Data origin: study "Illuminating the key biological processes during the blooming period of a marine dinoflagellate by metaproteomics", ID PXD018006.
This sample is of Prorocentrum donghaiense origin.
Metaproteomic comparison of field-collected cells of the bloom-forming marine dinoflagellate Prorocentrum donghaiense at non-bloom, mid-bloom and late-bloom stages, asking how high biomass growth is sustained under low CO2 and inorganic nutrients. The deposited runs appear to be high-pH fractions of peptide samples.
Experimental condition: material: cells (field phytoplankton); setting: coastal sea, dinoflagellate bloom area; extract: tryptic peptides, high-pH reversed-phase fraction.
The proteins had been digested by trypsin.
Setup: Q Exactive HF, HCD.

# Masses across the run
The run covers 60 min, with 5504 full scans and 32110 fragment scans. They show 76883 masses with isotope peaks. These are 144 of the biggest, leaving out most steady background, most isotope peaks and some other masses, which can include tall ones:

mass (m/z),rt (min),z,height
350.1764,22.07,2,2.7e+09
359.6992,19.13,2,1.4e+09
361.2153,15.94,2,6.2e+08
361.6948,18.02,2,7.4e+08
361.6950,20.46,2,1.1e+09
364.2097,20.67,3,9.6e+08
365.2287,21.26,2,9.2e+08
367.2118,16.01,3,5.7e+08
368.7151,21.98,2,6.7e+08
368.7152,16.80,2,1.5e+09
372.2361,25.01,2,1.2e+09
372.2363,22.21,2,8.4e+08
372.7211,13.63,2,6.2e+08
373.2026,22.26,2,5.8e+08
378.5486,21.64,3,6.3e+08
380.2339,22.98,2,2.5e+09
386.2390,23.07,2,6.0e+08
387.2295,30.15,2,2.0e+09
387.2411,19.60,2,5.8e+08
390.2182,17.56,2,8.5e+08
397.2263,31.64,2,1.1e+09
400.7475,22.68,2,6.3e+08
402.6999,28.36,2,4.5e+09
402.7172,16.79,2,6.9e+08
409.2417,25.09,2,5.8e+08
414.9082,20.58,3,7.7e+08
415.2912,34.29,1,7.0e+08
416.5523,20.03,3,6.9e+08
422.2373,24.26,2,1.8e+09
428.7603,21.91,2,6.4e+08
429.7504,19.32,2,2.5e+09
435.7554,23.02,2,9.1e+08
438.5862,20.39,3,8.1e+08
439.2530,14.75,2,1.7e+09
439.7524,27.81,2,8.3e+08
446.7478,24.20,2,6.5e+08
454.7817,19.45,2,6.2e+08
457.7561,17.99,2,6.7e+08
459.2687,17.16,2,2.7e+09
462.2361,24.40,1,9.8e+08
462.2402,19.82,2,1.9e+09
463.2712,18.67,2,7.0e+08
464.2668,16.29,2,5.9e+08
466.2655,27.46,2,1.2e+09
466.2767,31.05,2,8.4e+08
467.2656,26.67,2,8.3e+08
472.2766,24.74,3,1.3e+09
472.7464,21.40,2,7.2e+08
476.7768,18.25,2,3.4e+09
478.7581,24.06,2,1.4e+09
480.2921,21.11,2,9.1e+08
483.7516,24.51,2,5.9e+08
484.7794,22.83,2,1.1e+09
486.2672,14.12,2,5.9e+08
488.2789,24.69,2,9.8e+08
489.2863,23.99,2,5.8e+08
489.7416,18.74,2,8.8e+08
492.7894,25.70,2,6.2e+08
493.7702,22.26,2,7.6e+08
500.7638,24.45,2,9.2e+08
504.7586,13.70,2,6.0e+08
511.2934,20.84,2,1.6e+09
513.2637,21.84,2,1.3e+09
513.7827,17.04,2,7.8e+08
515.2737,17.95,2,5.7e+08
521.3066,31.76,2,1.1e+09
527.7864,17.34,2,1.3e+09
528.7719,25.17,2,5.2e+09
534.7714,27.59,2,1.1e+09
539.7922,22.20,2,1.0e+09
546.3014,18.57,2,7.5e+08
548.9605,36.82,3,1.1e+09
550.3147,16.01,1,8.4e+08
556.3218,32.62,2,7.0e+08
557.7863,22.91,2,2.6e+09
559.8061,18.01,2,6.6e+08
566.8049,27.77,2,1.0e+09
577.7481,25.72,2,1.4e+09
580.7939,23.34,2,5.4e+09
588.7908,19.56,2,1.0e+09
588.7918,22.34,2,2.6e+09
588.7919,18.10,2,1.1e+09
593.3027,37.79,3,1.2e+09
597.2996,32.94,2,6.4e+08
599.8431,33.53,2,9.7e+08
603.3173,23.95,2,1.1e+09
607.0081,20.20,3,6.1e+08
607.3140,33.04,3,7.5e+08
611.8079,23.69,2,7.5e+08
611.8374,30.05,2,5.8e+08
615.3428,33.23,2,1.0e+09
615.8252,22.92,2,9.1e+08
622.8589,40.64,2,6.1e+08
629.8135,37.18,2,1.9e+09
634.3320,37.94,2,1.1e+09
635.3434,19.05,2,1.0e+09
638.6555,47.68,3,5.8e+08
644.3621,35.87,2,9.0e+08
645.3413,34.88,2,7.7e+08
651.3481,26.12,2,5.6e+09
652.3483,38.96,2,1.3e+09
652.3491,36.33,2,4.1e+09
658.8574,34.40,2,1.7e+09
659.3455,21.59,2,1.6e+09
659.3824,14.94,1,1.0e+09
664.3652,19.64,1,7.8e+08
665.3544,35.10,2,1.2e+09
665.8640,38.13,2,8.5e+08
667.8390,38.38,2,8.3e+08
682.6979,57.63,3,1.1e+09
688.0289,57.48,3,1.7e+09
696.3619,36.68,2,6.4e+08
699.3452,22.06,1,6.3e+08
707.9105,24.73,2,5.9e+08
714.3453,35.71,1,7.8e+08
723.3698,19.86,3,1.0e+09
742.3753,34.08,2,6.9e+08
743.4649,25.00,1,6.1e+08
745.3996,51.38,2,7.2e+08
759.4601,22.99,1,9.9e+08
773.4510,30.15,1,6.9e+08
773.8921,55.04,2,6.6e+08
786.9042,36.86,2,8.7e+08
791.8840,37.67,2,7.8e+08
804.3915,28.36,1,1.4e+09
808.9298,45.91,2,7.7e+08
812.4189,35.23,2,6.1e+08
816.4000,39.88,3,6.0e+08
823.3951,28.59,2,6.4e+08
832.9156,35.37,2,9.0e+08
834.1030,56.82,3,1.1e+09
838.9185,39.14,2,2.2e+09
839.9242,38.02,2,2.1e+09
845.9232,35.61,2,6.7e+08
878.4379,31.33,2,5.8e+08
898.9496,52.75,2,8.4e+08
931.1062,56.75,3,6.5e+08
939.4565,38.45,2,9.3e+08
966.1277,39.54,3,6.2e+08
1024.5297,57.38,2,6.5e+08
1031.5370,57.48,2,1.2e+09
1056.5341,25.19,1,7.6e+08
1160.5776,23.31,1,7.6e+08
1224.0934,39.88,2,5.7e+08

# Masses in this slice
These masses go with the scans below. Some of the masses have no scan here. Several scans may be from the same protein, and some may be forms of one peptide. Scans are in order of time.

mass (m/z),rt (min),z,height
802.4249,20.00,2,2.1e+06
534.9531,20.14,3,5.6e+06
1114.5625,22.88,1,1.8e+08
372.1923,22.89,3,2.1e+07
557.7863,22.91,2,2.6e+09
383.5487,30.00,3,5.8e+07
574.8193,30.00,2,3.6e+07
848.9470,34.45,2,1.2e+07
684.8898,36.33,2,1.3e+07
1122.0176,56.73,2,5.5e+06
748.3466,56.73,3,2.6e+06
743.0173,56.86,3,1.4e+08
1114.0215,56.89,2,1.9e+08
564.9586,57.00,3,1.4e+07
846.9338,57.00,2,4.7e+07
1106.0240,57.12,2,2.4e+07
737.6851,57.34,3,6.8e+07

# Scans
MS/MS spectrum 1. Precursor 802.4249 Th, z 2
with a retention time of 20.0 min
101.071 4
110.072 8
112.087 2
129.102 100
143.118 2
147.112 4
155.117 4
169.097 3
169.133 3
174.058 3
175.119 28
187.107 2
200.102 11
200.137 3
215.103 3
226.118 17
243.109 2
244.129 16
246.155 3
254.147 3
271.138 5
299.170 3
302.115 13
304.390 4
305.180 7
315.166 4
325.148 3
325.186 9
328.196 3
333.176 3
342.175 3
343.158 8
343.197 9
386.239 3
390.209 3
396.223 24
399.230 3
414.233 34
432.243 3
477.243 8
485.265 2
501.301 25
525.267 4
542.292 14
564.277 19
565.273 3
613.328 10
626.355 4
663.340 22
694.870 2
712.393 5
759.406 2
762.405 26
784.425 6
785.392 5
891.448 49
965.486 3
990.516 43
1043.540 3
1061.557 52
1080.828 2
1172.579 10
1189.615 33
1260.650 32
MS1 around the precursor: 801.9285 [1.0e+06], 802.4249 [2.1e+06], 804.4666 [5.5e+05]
Fragment ions: y1 +R (175.119); y3 +SQ (390.209); y4 +S (477.243); y5 +S (564.277); y6 +V (663.340); y7 +V (762.405); y8 +E (891.448); y9 +V (990.516); y10 +A (1061.557); y11 +Q (1189.615); y12 +A (1260.650); y13(2+) +K (694.870); b2 +VD (215.103); b3 +K (343.197); b4 +A (414.233); b5 +Q (542.292); b6 +A (613.328); b7 +V (712.393); y10-H2O (1043.540); y11-NH3 (1172.579); b3-H2O (325.186); b4-H2O (396.223); b5-NH3 (525.267); a2 (187.107); a4 (386.239); AQ internal (200.102); KA internal (200.137); DK internal (244.129); AQA internal (271.138); QAV internal (299.170); DKA internal (315.166); KAQ internal (328.196); Imm-Q (101.071); Imm-R-NH3 (112.087)
Proposed peptide: VDKAQAVEVVSSSQR with an M+1 precursor
Probability: 0.99
Protein: PsbP C-terminal domain-containing protein (PCOR1329_LOCUS35069, A0ABN9T358, Prorocentrum cordatum)

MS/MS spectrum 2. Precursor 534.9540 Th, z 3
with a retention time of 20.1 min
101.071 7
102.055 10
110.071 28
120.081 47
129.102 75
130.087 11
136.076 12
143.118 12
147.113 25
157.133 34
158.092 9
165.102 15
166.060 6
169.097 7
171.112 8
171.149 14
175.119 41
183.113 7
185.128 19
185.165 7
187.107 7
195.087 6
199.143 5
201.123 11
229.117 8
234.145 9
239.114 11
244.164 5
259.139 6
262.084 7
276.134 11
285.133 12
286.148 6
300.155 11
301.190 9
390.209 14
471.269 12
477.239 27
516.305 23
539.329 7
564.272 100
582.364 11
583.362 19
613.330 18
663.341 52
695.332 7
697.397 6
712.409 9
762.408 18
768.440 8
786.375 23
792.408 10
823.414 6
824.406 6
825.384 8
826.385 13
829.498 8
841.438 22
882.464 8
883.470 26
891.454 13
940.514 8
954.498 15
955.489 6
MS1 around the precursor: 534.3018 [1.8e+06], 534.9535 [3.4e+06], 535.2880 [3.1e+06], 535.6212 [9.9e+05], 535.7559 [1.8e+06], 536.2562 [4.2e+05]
Fragment ions: y1 +R (175.119); y3 +SQ (390.209); y4 +S (477.239); y5 +S (564.272); y6 +V (663.341); y7 +V (762.408); y8 +E (891.454); b6 (613.330); b8 +VE (841.438); b9 +V (940.514); y1-NH3 (158.092); y2-NH3 (286.148); b8-NH3 (824.406); a2 (187.107); AVE internal (300.155); Imm-Q (101.071); Imm-E (102.055)
Proposed peptide: VDKAQAVEVVSSSQR
Probability: 0.99
Protein: PsbP C-terminal domain-containing protein (PCOR1329_LOCUS35069, A0ABN9T358, Prorocentrum cordatum)

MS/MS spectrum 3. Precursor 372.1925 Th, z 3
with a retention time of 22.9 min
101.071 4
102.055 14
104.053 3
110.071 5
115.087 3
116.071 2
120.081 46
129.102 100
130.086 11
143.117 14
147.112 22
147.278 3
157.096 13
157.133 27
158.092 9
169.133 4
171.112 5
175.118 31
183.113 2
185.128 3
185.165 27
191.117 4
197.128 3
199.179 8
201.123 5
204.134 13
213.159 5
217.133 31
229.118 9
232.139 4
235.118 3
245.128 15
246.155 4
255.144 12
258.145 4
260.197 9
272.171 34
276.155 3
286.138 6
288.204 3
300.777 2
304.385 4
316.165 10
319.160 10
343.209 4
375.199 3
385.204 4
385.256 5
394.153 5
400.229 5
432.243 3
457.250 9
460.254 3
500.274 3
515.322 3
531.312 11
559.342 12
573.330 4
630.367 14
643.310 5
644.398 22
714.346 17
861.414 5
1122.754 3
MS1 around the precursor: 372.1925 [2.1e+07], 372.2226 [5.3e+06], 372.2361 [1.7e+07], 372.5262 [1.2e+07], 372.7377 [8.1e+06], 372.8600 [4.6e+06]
Fragment ions: y1 +R (175.118); y2 +P (272.171); y3 +A (343.209); y4 +N (457.250); y6 +GE (643.310); y7 +A (714.346); y8 +F (861.414); b2 +GV (157.096); y1-NH3 (158.092); y2-NH3 (255.144); a2 (129.102); VP-CO internal (169.133); VP internal (197.128); PF-CO internal (217.133); PF internal (245.128); PFA internal (316.165); Imm-E (102.055); Imm-F (120.081)
Proposed peptide: GVPFAGENAPR
Probability: 0.99
Protein: Subtilisin (PCOR1329_LOCUS27986, A0ABN9SAC2, Prorocentrum cordatum)

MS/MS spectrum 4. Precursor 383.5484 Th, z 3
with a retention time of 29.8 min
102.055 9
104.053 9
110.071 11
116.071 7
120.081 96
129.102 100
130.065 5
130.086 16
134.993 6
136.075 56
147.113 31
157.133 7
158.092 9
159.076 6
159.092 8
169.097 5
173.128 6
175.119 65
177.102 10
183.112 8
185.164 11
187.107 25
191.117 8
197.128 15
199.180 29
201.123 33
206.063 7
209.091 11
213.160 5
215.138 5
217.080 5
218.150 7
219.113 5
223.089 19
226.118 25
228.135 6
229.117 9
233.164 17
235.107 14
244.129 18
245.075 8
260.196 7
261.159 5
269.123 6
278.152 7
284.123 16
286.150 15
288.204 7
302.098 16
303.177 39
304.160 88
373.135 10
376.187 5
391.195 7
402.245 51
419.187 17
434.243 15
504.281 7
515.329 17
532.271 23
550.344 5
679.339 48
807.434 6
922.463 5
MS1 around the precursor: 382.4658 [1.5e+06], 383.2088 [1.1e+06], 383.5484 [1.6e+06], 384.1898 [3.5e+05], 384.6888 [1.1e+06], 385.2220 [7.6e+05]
Fragment ions: y1 +R (175.119); y2 +E (304.160); y3 +D (419.187); y4 +I (532.271); y5 +F (679.339); y6 +K (807.434); y7 +D (922.463); y1-NH3 (158.092); y2-H2O (286.150); a2 (199.180); FID internal (376.187); DKF internal (391.195); LDKF internal (504.281); Imm-E (102.055); Imm-F (120.081)
Proposed peptide: LLDKFIDER
Probability: 0.99
Protein: Uncharacterized protein (PCOR1329_LOCUS69069, A0ABN9WQA5, Prorocentrum cordatum)

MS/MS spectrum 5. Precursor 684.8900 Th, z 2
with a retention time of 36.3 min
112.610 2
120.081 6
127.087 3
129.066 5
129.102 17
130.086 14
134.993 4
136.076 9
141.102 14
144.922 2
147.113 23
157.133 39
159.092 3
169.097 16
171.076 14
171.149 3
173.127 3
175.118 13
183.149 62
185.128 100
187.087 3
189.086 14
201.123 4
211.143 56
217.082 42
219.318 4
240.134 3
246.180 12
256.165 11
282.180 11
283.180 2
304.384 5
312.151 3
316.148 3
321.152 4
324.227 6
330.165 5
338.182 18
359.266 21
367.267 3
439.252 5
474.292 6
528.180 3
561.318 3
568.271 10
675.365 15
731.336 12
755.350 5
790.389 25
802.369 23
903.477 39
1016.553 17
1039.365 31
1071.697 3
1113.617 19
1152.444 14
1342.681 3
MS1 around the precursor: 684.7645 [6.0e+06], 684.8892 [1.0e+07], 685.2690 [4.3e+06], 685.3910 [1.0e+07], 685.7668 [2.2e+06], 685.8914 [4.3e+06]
Fragment ions: y1 +K (147.113); y2 +V (246.180); y3 +L (359.266); y4 +N[+0.9840] (474.292); y5 +S (561.318); y6 +N (675.365); y6(2+) (338.182); y7 +D (790.389); y8 +I (903.477); y9 +L (1016.553); y10 +P (1113.617); b2 +IA (185.128); b3 +A (256.165); y1-H2O (129.102); y1-NH3 (130.086); a2 (157.133); AP-CO internal (141.102); AP internal (169.097); PL-CO internal (183.149); PL internal (211.143); AAP internal (240.134); APL internal (282.180); SN[+0.9840]L internal (316.148); PLI internal (324.227); PLID internal (439.252)
Proposed peptide: IAAPLIDNSN[+0.9840]LVK
Probability: 0.99
Protein: Subtilisin (PCOR1329_LOCUS27986, A0ABN9SAC2, Prorocentrum cordatum)

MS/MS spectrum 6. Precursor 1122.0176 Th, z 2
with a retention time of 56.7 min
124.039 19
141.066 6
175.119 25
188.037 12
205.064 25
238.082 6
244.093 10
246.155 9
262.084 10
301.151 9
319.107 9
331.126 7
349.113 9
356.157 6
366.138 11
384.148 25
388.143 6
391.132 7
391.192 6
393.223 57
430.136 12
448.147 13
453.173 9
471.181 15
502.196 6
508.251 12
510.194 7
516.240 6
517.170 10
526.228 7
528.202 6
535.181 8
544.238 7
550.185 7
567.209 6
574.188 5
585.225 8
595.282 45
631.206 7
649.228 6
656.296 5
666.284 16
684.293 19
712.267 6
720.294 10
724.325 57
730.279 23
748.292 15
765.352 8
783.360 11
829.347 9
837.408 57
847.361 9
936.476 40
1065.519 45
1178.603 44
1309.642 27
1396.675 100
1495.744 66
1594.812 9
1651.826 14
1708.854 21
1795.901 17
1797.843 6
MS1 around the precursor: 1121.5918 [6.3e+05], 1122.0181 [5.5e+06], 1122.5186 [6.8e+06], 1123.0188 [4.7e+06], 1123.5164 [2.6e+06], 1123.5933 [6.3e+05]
Fragment ions: y1 +R (175.119); y2 +A (246.155); y3 +F (393.223); y4 +D (508.251); y5 +S (595.282); y6 +E (724.325); y7 +I (837.408); y8 +V (936.476); y9 +E (1065.519); y10 +L (1178.603); y13 +IGM[+15.9949] (1495.744); y14 +V (1594.812); y15 +G (1651.826); y16 +G (1708.854); y17 +S (1795.901); b2 +GM[+15.9949] (205.064); b3 +G (262.084); b4 +G (319.107); b5 +E (448.147); b6 +S (535.181); b8 +GG (649.228); b9 +V (748.292); b2-CH4SO (141.066); b5-CH4SO (384.148); b5-H2O (430.136); b6-CH4SO (471.181); b6-H2O (517.170); b7-CH4SO (528.202); b7-H2O (574.188); b8-CH4SO (585.225); b9-CH4SO (684.293); b9-H2O (730.279); a9 (720.294); GGE internal (244.093); SGGV internal (301.151); GGES internal (331.126)
Proposed peptide: GM[+15.9949]GGESGGVIGM[+15.9949]LEVIESDFAR
Probability: 0.99
Protein: Uncharacterized protein (PCOR1329_LOCUS69069, A0ABN9WQA5, Prorocentrum cordatum)

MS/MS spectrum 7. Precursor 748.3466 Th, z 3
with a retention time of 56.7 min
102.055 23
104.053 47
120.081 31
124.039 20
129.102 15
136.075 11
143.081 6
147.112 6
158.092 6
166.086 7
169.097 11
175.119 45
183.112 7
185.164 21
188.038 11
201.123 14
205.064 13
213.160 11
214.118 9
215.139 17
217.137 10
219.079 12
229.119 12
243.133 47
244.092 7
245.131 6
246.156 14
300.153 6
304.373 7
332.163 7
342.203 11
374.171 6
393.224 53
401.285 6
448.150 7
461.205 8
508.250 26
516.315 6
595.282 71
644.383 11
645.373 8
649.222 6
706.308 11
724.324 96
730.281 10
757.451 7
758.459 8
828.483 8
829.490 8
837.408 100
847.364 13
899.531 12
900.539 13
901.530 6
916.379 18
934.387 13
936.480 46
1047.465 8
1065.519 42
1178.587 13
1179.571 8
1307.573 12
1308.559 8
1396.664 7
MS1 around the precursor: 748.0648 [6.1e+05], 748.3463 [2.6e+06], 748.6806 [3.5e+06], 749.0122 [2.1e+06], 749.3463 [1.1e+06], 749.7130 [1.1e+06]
The same neutral mass as scan 6, at another charge and at about the same time. The peaks in common include that scan's y2, y3, y4, y5, y6, y7, y8 and y9.
Fragment ions: y1 +R (175.119); y2 +A (246.156); y3 +F (393.224); y4 +D (508.250); y5 +S (595.282); y6 +E (724.324); y7 +I (837.408); y8 +V (936.480); y9 +E (1065.519); b2 +GM[+15.9949] (205.064); b5 +GGE (448.150); b8 +SGG (649.222); y1-NH3 (158.092); y6-H2O (706.308); b9-H2O (730.281); VI-CO internal (185.164); EV-CO internal (201.123); VI internal (213.160); GGV internal (214.118); LE-CO internal (215.139); EV internal (229.119); LE internal (243.133); GGE internal (244.092); LEV internal (342.203); Imm-E (102.055); Imm-M (104.053); Imm-F (120.081)
Proposed peptide: GM[+15.9949]GGESGGVIGM[+15.9949]LEVIESDFAR
Probability: 0.99
Protein: Uncharacterized protein (PCOR1329_LOCUS69069, A0ABN9WQA5, Prorocentrum cordatum)

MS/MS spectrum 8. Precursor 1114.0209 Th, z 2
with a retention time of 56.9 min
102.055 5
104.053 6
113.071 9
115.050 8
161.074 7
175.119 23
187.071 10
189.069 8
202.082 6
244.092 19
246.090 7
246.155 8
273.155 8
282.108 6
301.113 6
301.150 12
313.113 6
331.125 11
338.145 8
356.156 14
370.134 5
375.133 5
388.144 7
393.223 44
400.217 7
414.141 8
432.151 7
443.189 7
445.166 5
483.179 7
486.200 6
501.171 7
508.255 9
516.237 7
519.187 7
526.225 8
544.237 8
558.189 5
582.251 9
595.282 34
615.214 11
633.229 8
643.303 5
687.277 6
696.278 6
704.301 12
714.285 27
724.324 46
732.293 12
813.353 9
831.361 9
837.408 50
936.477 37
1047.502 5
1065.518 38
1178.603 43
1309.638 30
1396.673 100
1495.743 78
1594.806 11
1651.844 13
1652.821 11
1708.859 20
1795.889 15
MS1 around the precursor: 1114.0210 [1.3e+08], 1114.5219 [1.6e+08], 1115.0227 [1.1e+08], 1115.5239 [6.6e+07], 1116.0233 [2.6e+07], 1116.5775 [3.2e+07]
Compared with scan 7, the neutral mass is about 15.99 Da lighter. Recurring here: that scan's y2, y3, y4, y5, y6, y7, y8 and y9. Shifted by that mass: that scan's b2 to 189.069, b5 to 432.151, b8 to 633.229.
Fragment ions: y1 +R (175.119); y2 +A (246.155); y3 +F (393.223); y4 +D (508.255); y5 +S (595.282); y6 +E (724.324); y7 +I (837.408); y8 +V (936.477); y9 +E (1065.518); y10 +L (1178.603); y13 +IGM[+15.9949] (1495.743); y14 +V (1594.806); y15 +G (1651.844); y16 +G (1708.859); y17 +S (1795.889); b2 +GM (189.069); b3 +G (246.090); b5 +GE (432.151); b6 +S (519.187); b8 +GG (633.229); b9 +V (732.293); y9-H2O (1047.502); b5-H2O (414.141); b6-H2O (501.171); b8-H2O (615.214); b9-H2O (714.285); a2 (161.074); a9 (704.301); GG internal (115.050); GE internal (187.071); SGG internal (202.082); GGE internal (244.092); SGGV internal (301.150); GGES internal (331.125); MGGE internal (375.133); Imm-E (102.055); Imm-M (104.053)
Proposed peptide: GMGGESGGVIGM[+15.9949]LEVIESDFAR
Probability: 0.99
Protein: Uncharacterized protein (PCOR1329_LOCUS69069, A0ABN9WQA5, Prorocentrum cordatum)

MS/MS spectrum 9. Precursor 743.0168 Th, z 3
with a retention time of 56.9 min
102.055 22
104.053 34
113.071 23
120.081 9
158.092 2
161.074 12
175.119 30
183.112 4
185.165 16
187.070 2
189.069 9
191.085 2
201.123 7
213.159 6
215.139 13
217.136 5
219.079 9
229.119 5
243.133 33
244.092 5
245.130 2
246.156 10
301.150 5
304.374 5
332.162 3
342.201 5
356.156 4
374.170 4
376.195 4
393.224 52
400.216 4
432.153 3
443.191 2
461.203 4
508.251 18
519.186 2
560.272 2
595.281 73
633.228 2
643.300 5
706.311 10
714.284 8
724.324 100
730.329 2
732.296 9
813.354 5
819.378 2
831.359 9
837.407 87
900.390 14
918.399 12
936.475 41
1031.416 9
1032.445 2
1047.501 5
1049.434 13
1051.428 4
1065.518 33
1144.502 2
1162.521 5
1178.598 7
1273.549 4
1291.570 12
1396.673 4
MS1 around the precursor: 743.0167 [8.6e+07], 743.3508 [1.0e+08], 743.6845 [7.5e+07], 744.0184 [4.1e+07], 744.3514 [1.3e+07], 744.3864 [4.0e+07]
Same neutral mass as scan 8, in a different charge state and at about the same time. Recurring here: scan 8's y3, y4, y5, y6, y7, y8, y9 and y10.
Fragment ions: y1 +R (175.119); y2 +A (246.156); y3 +F (393.224); y4 +D (508.251); y5 +S (595.281); y6 +E (724.324); y7 +I (837.407); y8 +V (936.475); y9 +E (1065.518); y10 +L (1178.598); b2 +GM (189.069); b5 +GGE (432.153); b6 +S (519.186); b8 +GG (633.228); b9 +V (732.296); b12 +IGM[+15.9949] (1049.434); b13 +L (1162.521); b14 +E (1291.570); y1-NH3 (158.092); y3-NH3 (376.195); y6-H2O (706.311); y9-H2O (1047.501); b9-H2O (714.284); b13-H2O (1144.502); b14-H2O (1273.549); a2 (161.074); VI-CO internal (185.165); GE internal (187.070); EV-CO internal (201.123); VI internal (213.159); LE-CO internal (215.139); EV internal (229.119); LE internal (243.133); GGE internal (244.092); SGGV internal (301.150); LEV internal (342.201); Imm-E (102.055); Imm-M (104.053); Imm-F (120.081)
Proposed peptide: GMGGESGGVIGM[+15.9949]LEVIESDFAR
Probability: 0.99
Protein: Uncharacterized protein (PCOR1329_LOCUS69069, A0ABN9WQA5, Prorocentrum cordatum)

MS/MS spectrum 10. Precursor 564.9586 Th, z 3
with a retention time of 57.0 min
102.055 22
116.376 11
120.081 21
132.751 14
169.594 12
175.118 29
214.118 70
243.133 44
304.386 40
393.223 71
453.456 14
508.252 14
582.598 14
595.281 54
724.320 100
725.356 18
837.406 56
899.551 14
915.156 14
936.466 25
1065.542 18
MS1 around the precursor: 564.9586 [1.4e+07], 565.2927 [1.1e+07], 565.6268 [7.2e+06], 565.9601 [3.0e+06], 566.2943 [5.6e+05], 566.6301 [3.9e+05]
Relative to scan 8, this peptide measures about 534.17 Da lighter. Recurring here: scan 8's y1, y3, y4, y5, y6, y7 and y8.
Fragment ions: y1 +R (175.118); y3 +FA (393.223); y4 +D (508.252); y5 +S (595.281); y6 +E (724.320); y7 +I (837.406); y8 +V (936.466); b3 +GGV (214.118); LE internal (243.133); Imm-E (102.055); Imm-F (120.081)
Proposed peptide: GGVIGMLEVIESDFAR
Probability: 0.99
Protein: Uncharacterized protein (PCOR1329_LOCUS69069, A0ABN9WQA5, Prorocentrum cordatum)

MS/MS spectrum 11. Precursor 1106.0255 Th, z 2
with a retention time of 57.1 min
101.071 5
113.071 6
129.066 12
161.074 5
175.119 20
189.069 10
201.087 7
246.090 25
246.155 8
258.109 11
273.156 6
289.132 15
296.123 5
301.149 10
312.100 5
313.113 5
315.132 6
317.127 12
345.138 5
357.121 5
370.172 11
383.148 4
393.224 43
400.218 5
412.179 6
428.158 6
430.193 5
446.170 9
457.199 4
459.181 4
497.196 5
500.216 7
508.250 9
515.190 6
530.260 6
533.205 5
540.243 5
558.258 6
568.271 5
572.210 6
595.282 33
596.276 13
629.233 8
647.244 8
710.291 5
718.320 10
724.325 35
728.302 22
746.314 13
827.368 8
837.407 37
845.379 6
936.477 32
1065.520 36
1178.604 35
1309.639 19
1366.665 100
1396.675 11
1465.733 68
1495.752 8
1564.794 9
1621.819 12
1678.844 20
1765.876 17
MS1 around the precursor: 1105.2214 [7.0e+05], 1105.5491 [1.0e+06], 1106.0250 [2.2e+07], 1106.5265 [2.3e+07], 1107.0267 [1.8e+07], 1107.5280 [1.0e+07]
Fragment ions: y1 +R (175.119); y2 +A (246.155); y3 +F (393.224); y4 +D (508.250); y5 +S (595.282); y6 +E (724.325); y7 +I (837.407); y8 +V (936.477); y9 +E (1065.520); y10 +L (1178.604); y11 +M (1309.639); y12 +G (1366.665); y13 +V (1465.733); b2 +GM (189.069); b3 +G (246.090); b9 (746.314); b10 +V (845.379); b9-H2O (728.302); b10-H2O (827.368); a2 (161.074); a9 (718.320)
Proposed peptide: GMGGESGGIVGMLEVIESDFAR
Probability: 0.75

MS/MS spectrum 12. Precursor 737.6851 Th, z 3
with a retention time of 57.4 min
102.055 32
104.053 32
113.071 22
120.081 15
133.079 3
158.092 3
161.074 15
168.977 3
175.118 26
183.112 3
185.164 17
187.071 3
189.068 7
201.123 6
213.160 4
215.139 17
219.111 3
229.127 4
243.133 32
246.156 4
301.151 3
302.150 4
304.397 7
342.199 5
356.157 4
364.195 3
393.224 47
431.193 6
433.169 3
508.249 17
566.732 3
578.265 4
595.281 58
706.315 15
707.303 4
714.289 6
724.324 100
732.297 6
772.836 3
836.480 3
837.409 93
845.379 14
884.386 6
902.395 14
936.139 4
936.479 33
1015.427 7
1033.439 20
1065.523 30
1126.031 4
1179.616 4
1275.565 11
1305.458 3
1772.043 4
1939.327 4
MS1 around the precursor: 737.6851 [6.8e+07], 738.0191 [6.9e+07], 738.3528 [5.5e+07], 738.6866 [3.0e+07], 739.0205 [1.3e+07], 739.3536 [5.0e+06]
Relative to scan 8, this peptide measures about 15.99 Da lighter. The peaks in common include that scan's y2, y3, y4, y5, y6, y7, y8 and y9.
Fragment ions: y1 +R (175.118); y2 +A (246.156); y3 +F (393.224); y4 +D (508.249); y5 +S (595.281); y6 +E (724.324); y7 +I (837.409); y8 +V (936.479); y9 +E (1065.523); b2 +GM (189.068); b9 (732.297); b10 +I (845.379); b11 +G (902.395); b12 +M (1033.439); b14 +LE (1275.565); y1-NH3 (158.092); y2-NH3 (229.127); y6-H2O (706.315); y6-NH3 (707.303); b9-H2O (714.289); b11-H2O (884.386); b12-H2O (1015.427); a2 (161.074); VI-CO internal (185.164); GE internal (187.071); VI internal (213.160); LE-CO internal (215.139); FA internal (219.111); LE internal (243.133); SGGV internal (301.151); LEV internal (342.199); GMLE internal (431.193); Imm-E (102.055); Imm-M (104.053); Imm-F (120.081)
Proposed peptide: GMGGESGGVIGMLEVIESDFAR
Probability: 0.99
Protein: Uncharacterized protein (PCOR1329_LOCUS69069, A0ABN9WQA5, Prorocentrum cordatum)

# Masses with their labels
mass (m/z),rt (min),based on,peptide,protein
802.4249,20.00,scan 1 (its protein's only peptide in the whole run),VDKAQAVEVVSSSQR with an M+1 precursor,PsbP C-terminal domain-containing protein (A0ABN9T358) (rests on one peptide)
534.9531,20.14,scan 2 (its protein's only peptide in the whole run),VDKAQAVEVVSSSQR,PsbP C-terminal domain-containing protein (A0ABN9T358) (rests on one peptide)
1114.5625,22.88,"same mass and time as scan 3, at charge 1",GVPFAGENAPR,Subtilisin (A0ABN9SAC2)
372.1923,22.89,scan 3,GVPFAGENAPR,Subtilisin (A0ABN9SAC2)
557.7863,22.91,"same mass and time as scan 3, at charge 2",GVPFAGENAPR,Subtilisin (A0ABN9SAC2)
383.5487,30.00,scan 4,LLDKFIDER,Uncharacterized protein (A0ABN9WQA5)
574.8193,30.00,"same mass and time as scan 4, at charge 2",LLDKFIDER,Uncharacterized protein (A0ABN9WQA5)
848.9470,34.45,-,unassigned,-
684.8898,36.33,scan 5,IAAPLIDNSN[+0.9840]LVK,Subtilisin (A0ABN9SAC2)
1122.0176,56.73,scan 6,GM[+15.9949]GGESGGVIGM[+15.9949]LEVIESDFAR,Uncharacterized protein (A0ABN9WQA5)
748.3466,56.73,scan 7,GM[+15.9949]GGESGGVIGM[+15.9949]LEVIESDFAR,Uncharacterized protein (A0ABN9WQA5)
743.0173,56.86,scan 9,GMGGESGGVIGM[+15.9949]LEVIESDFAR,Uncharacterized protein (A0ABN9WQA5)
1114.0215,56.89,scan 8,GMGGESGGVIGM[+15.9949]LEVIESDFAR,Uncharacterized protein (A0ABN9WQA5)
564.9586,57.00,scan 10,GGVIGMLEVIESDFAR,Uncharacterized protein (A0ABN9WQA5)
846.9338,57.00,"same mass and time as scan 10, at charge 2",GGVIGMLEVIESDFAR,Uncharacterized protein (A0ABN9WQA5)
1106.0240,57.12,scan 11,GMGGESGGIVGMLEVIESDFAR (uncertain),-
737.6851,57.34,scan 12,GMGGESGGVIGMLEVIESDFAR,Uncharacterized protein (A0ABN9WQA5)

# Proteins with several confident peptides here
- Scans 3 and 5: 2 peptides of Subtilisin (PCOR1329_LOCUS27986, A0ABN9SAC2, Prorocentrum cordatum). These scans cover residues 74-97 of its 152 residues.
- Scans 4, 6, 7, 8, 9, 10 and 12: 3 peptides of Uncharacterized protein (PCOR1329_LOCUS69069, A0ABN9WQA5, Prorocentrum cordatum). These scans cover residues 234-242 and 567-588 of its 699 residues.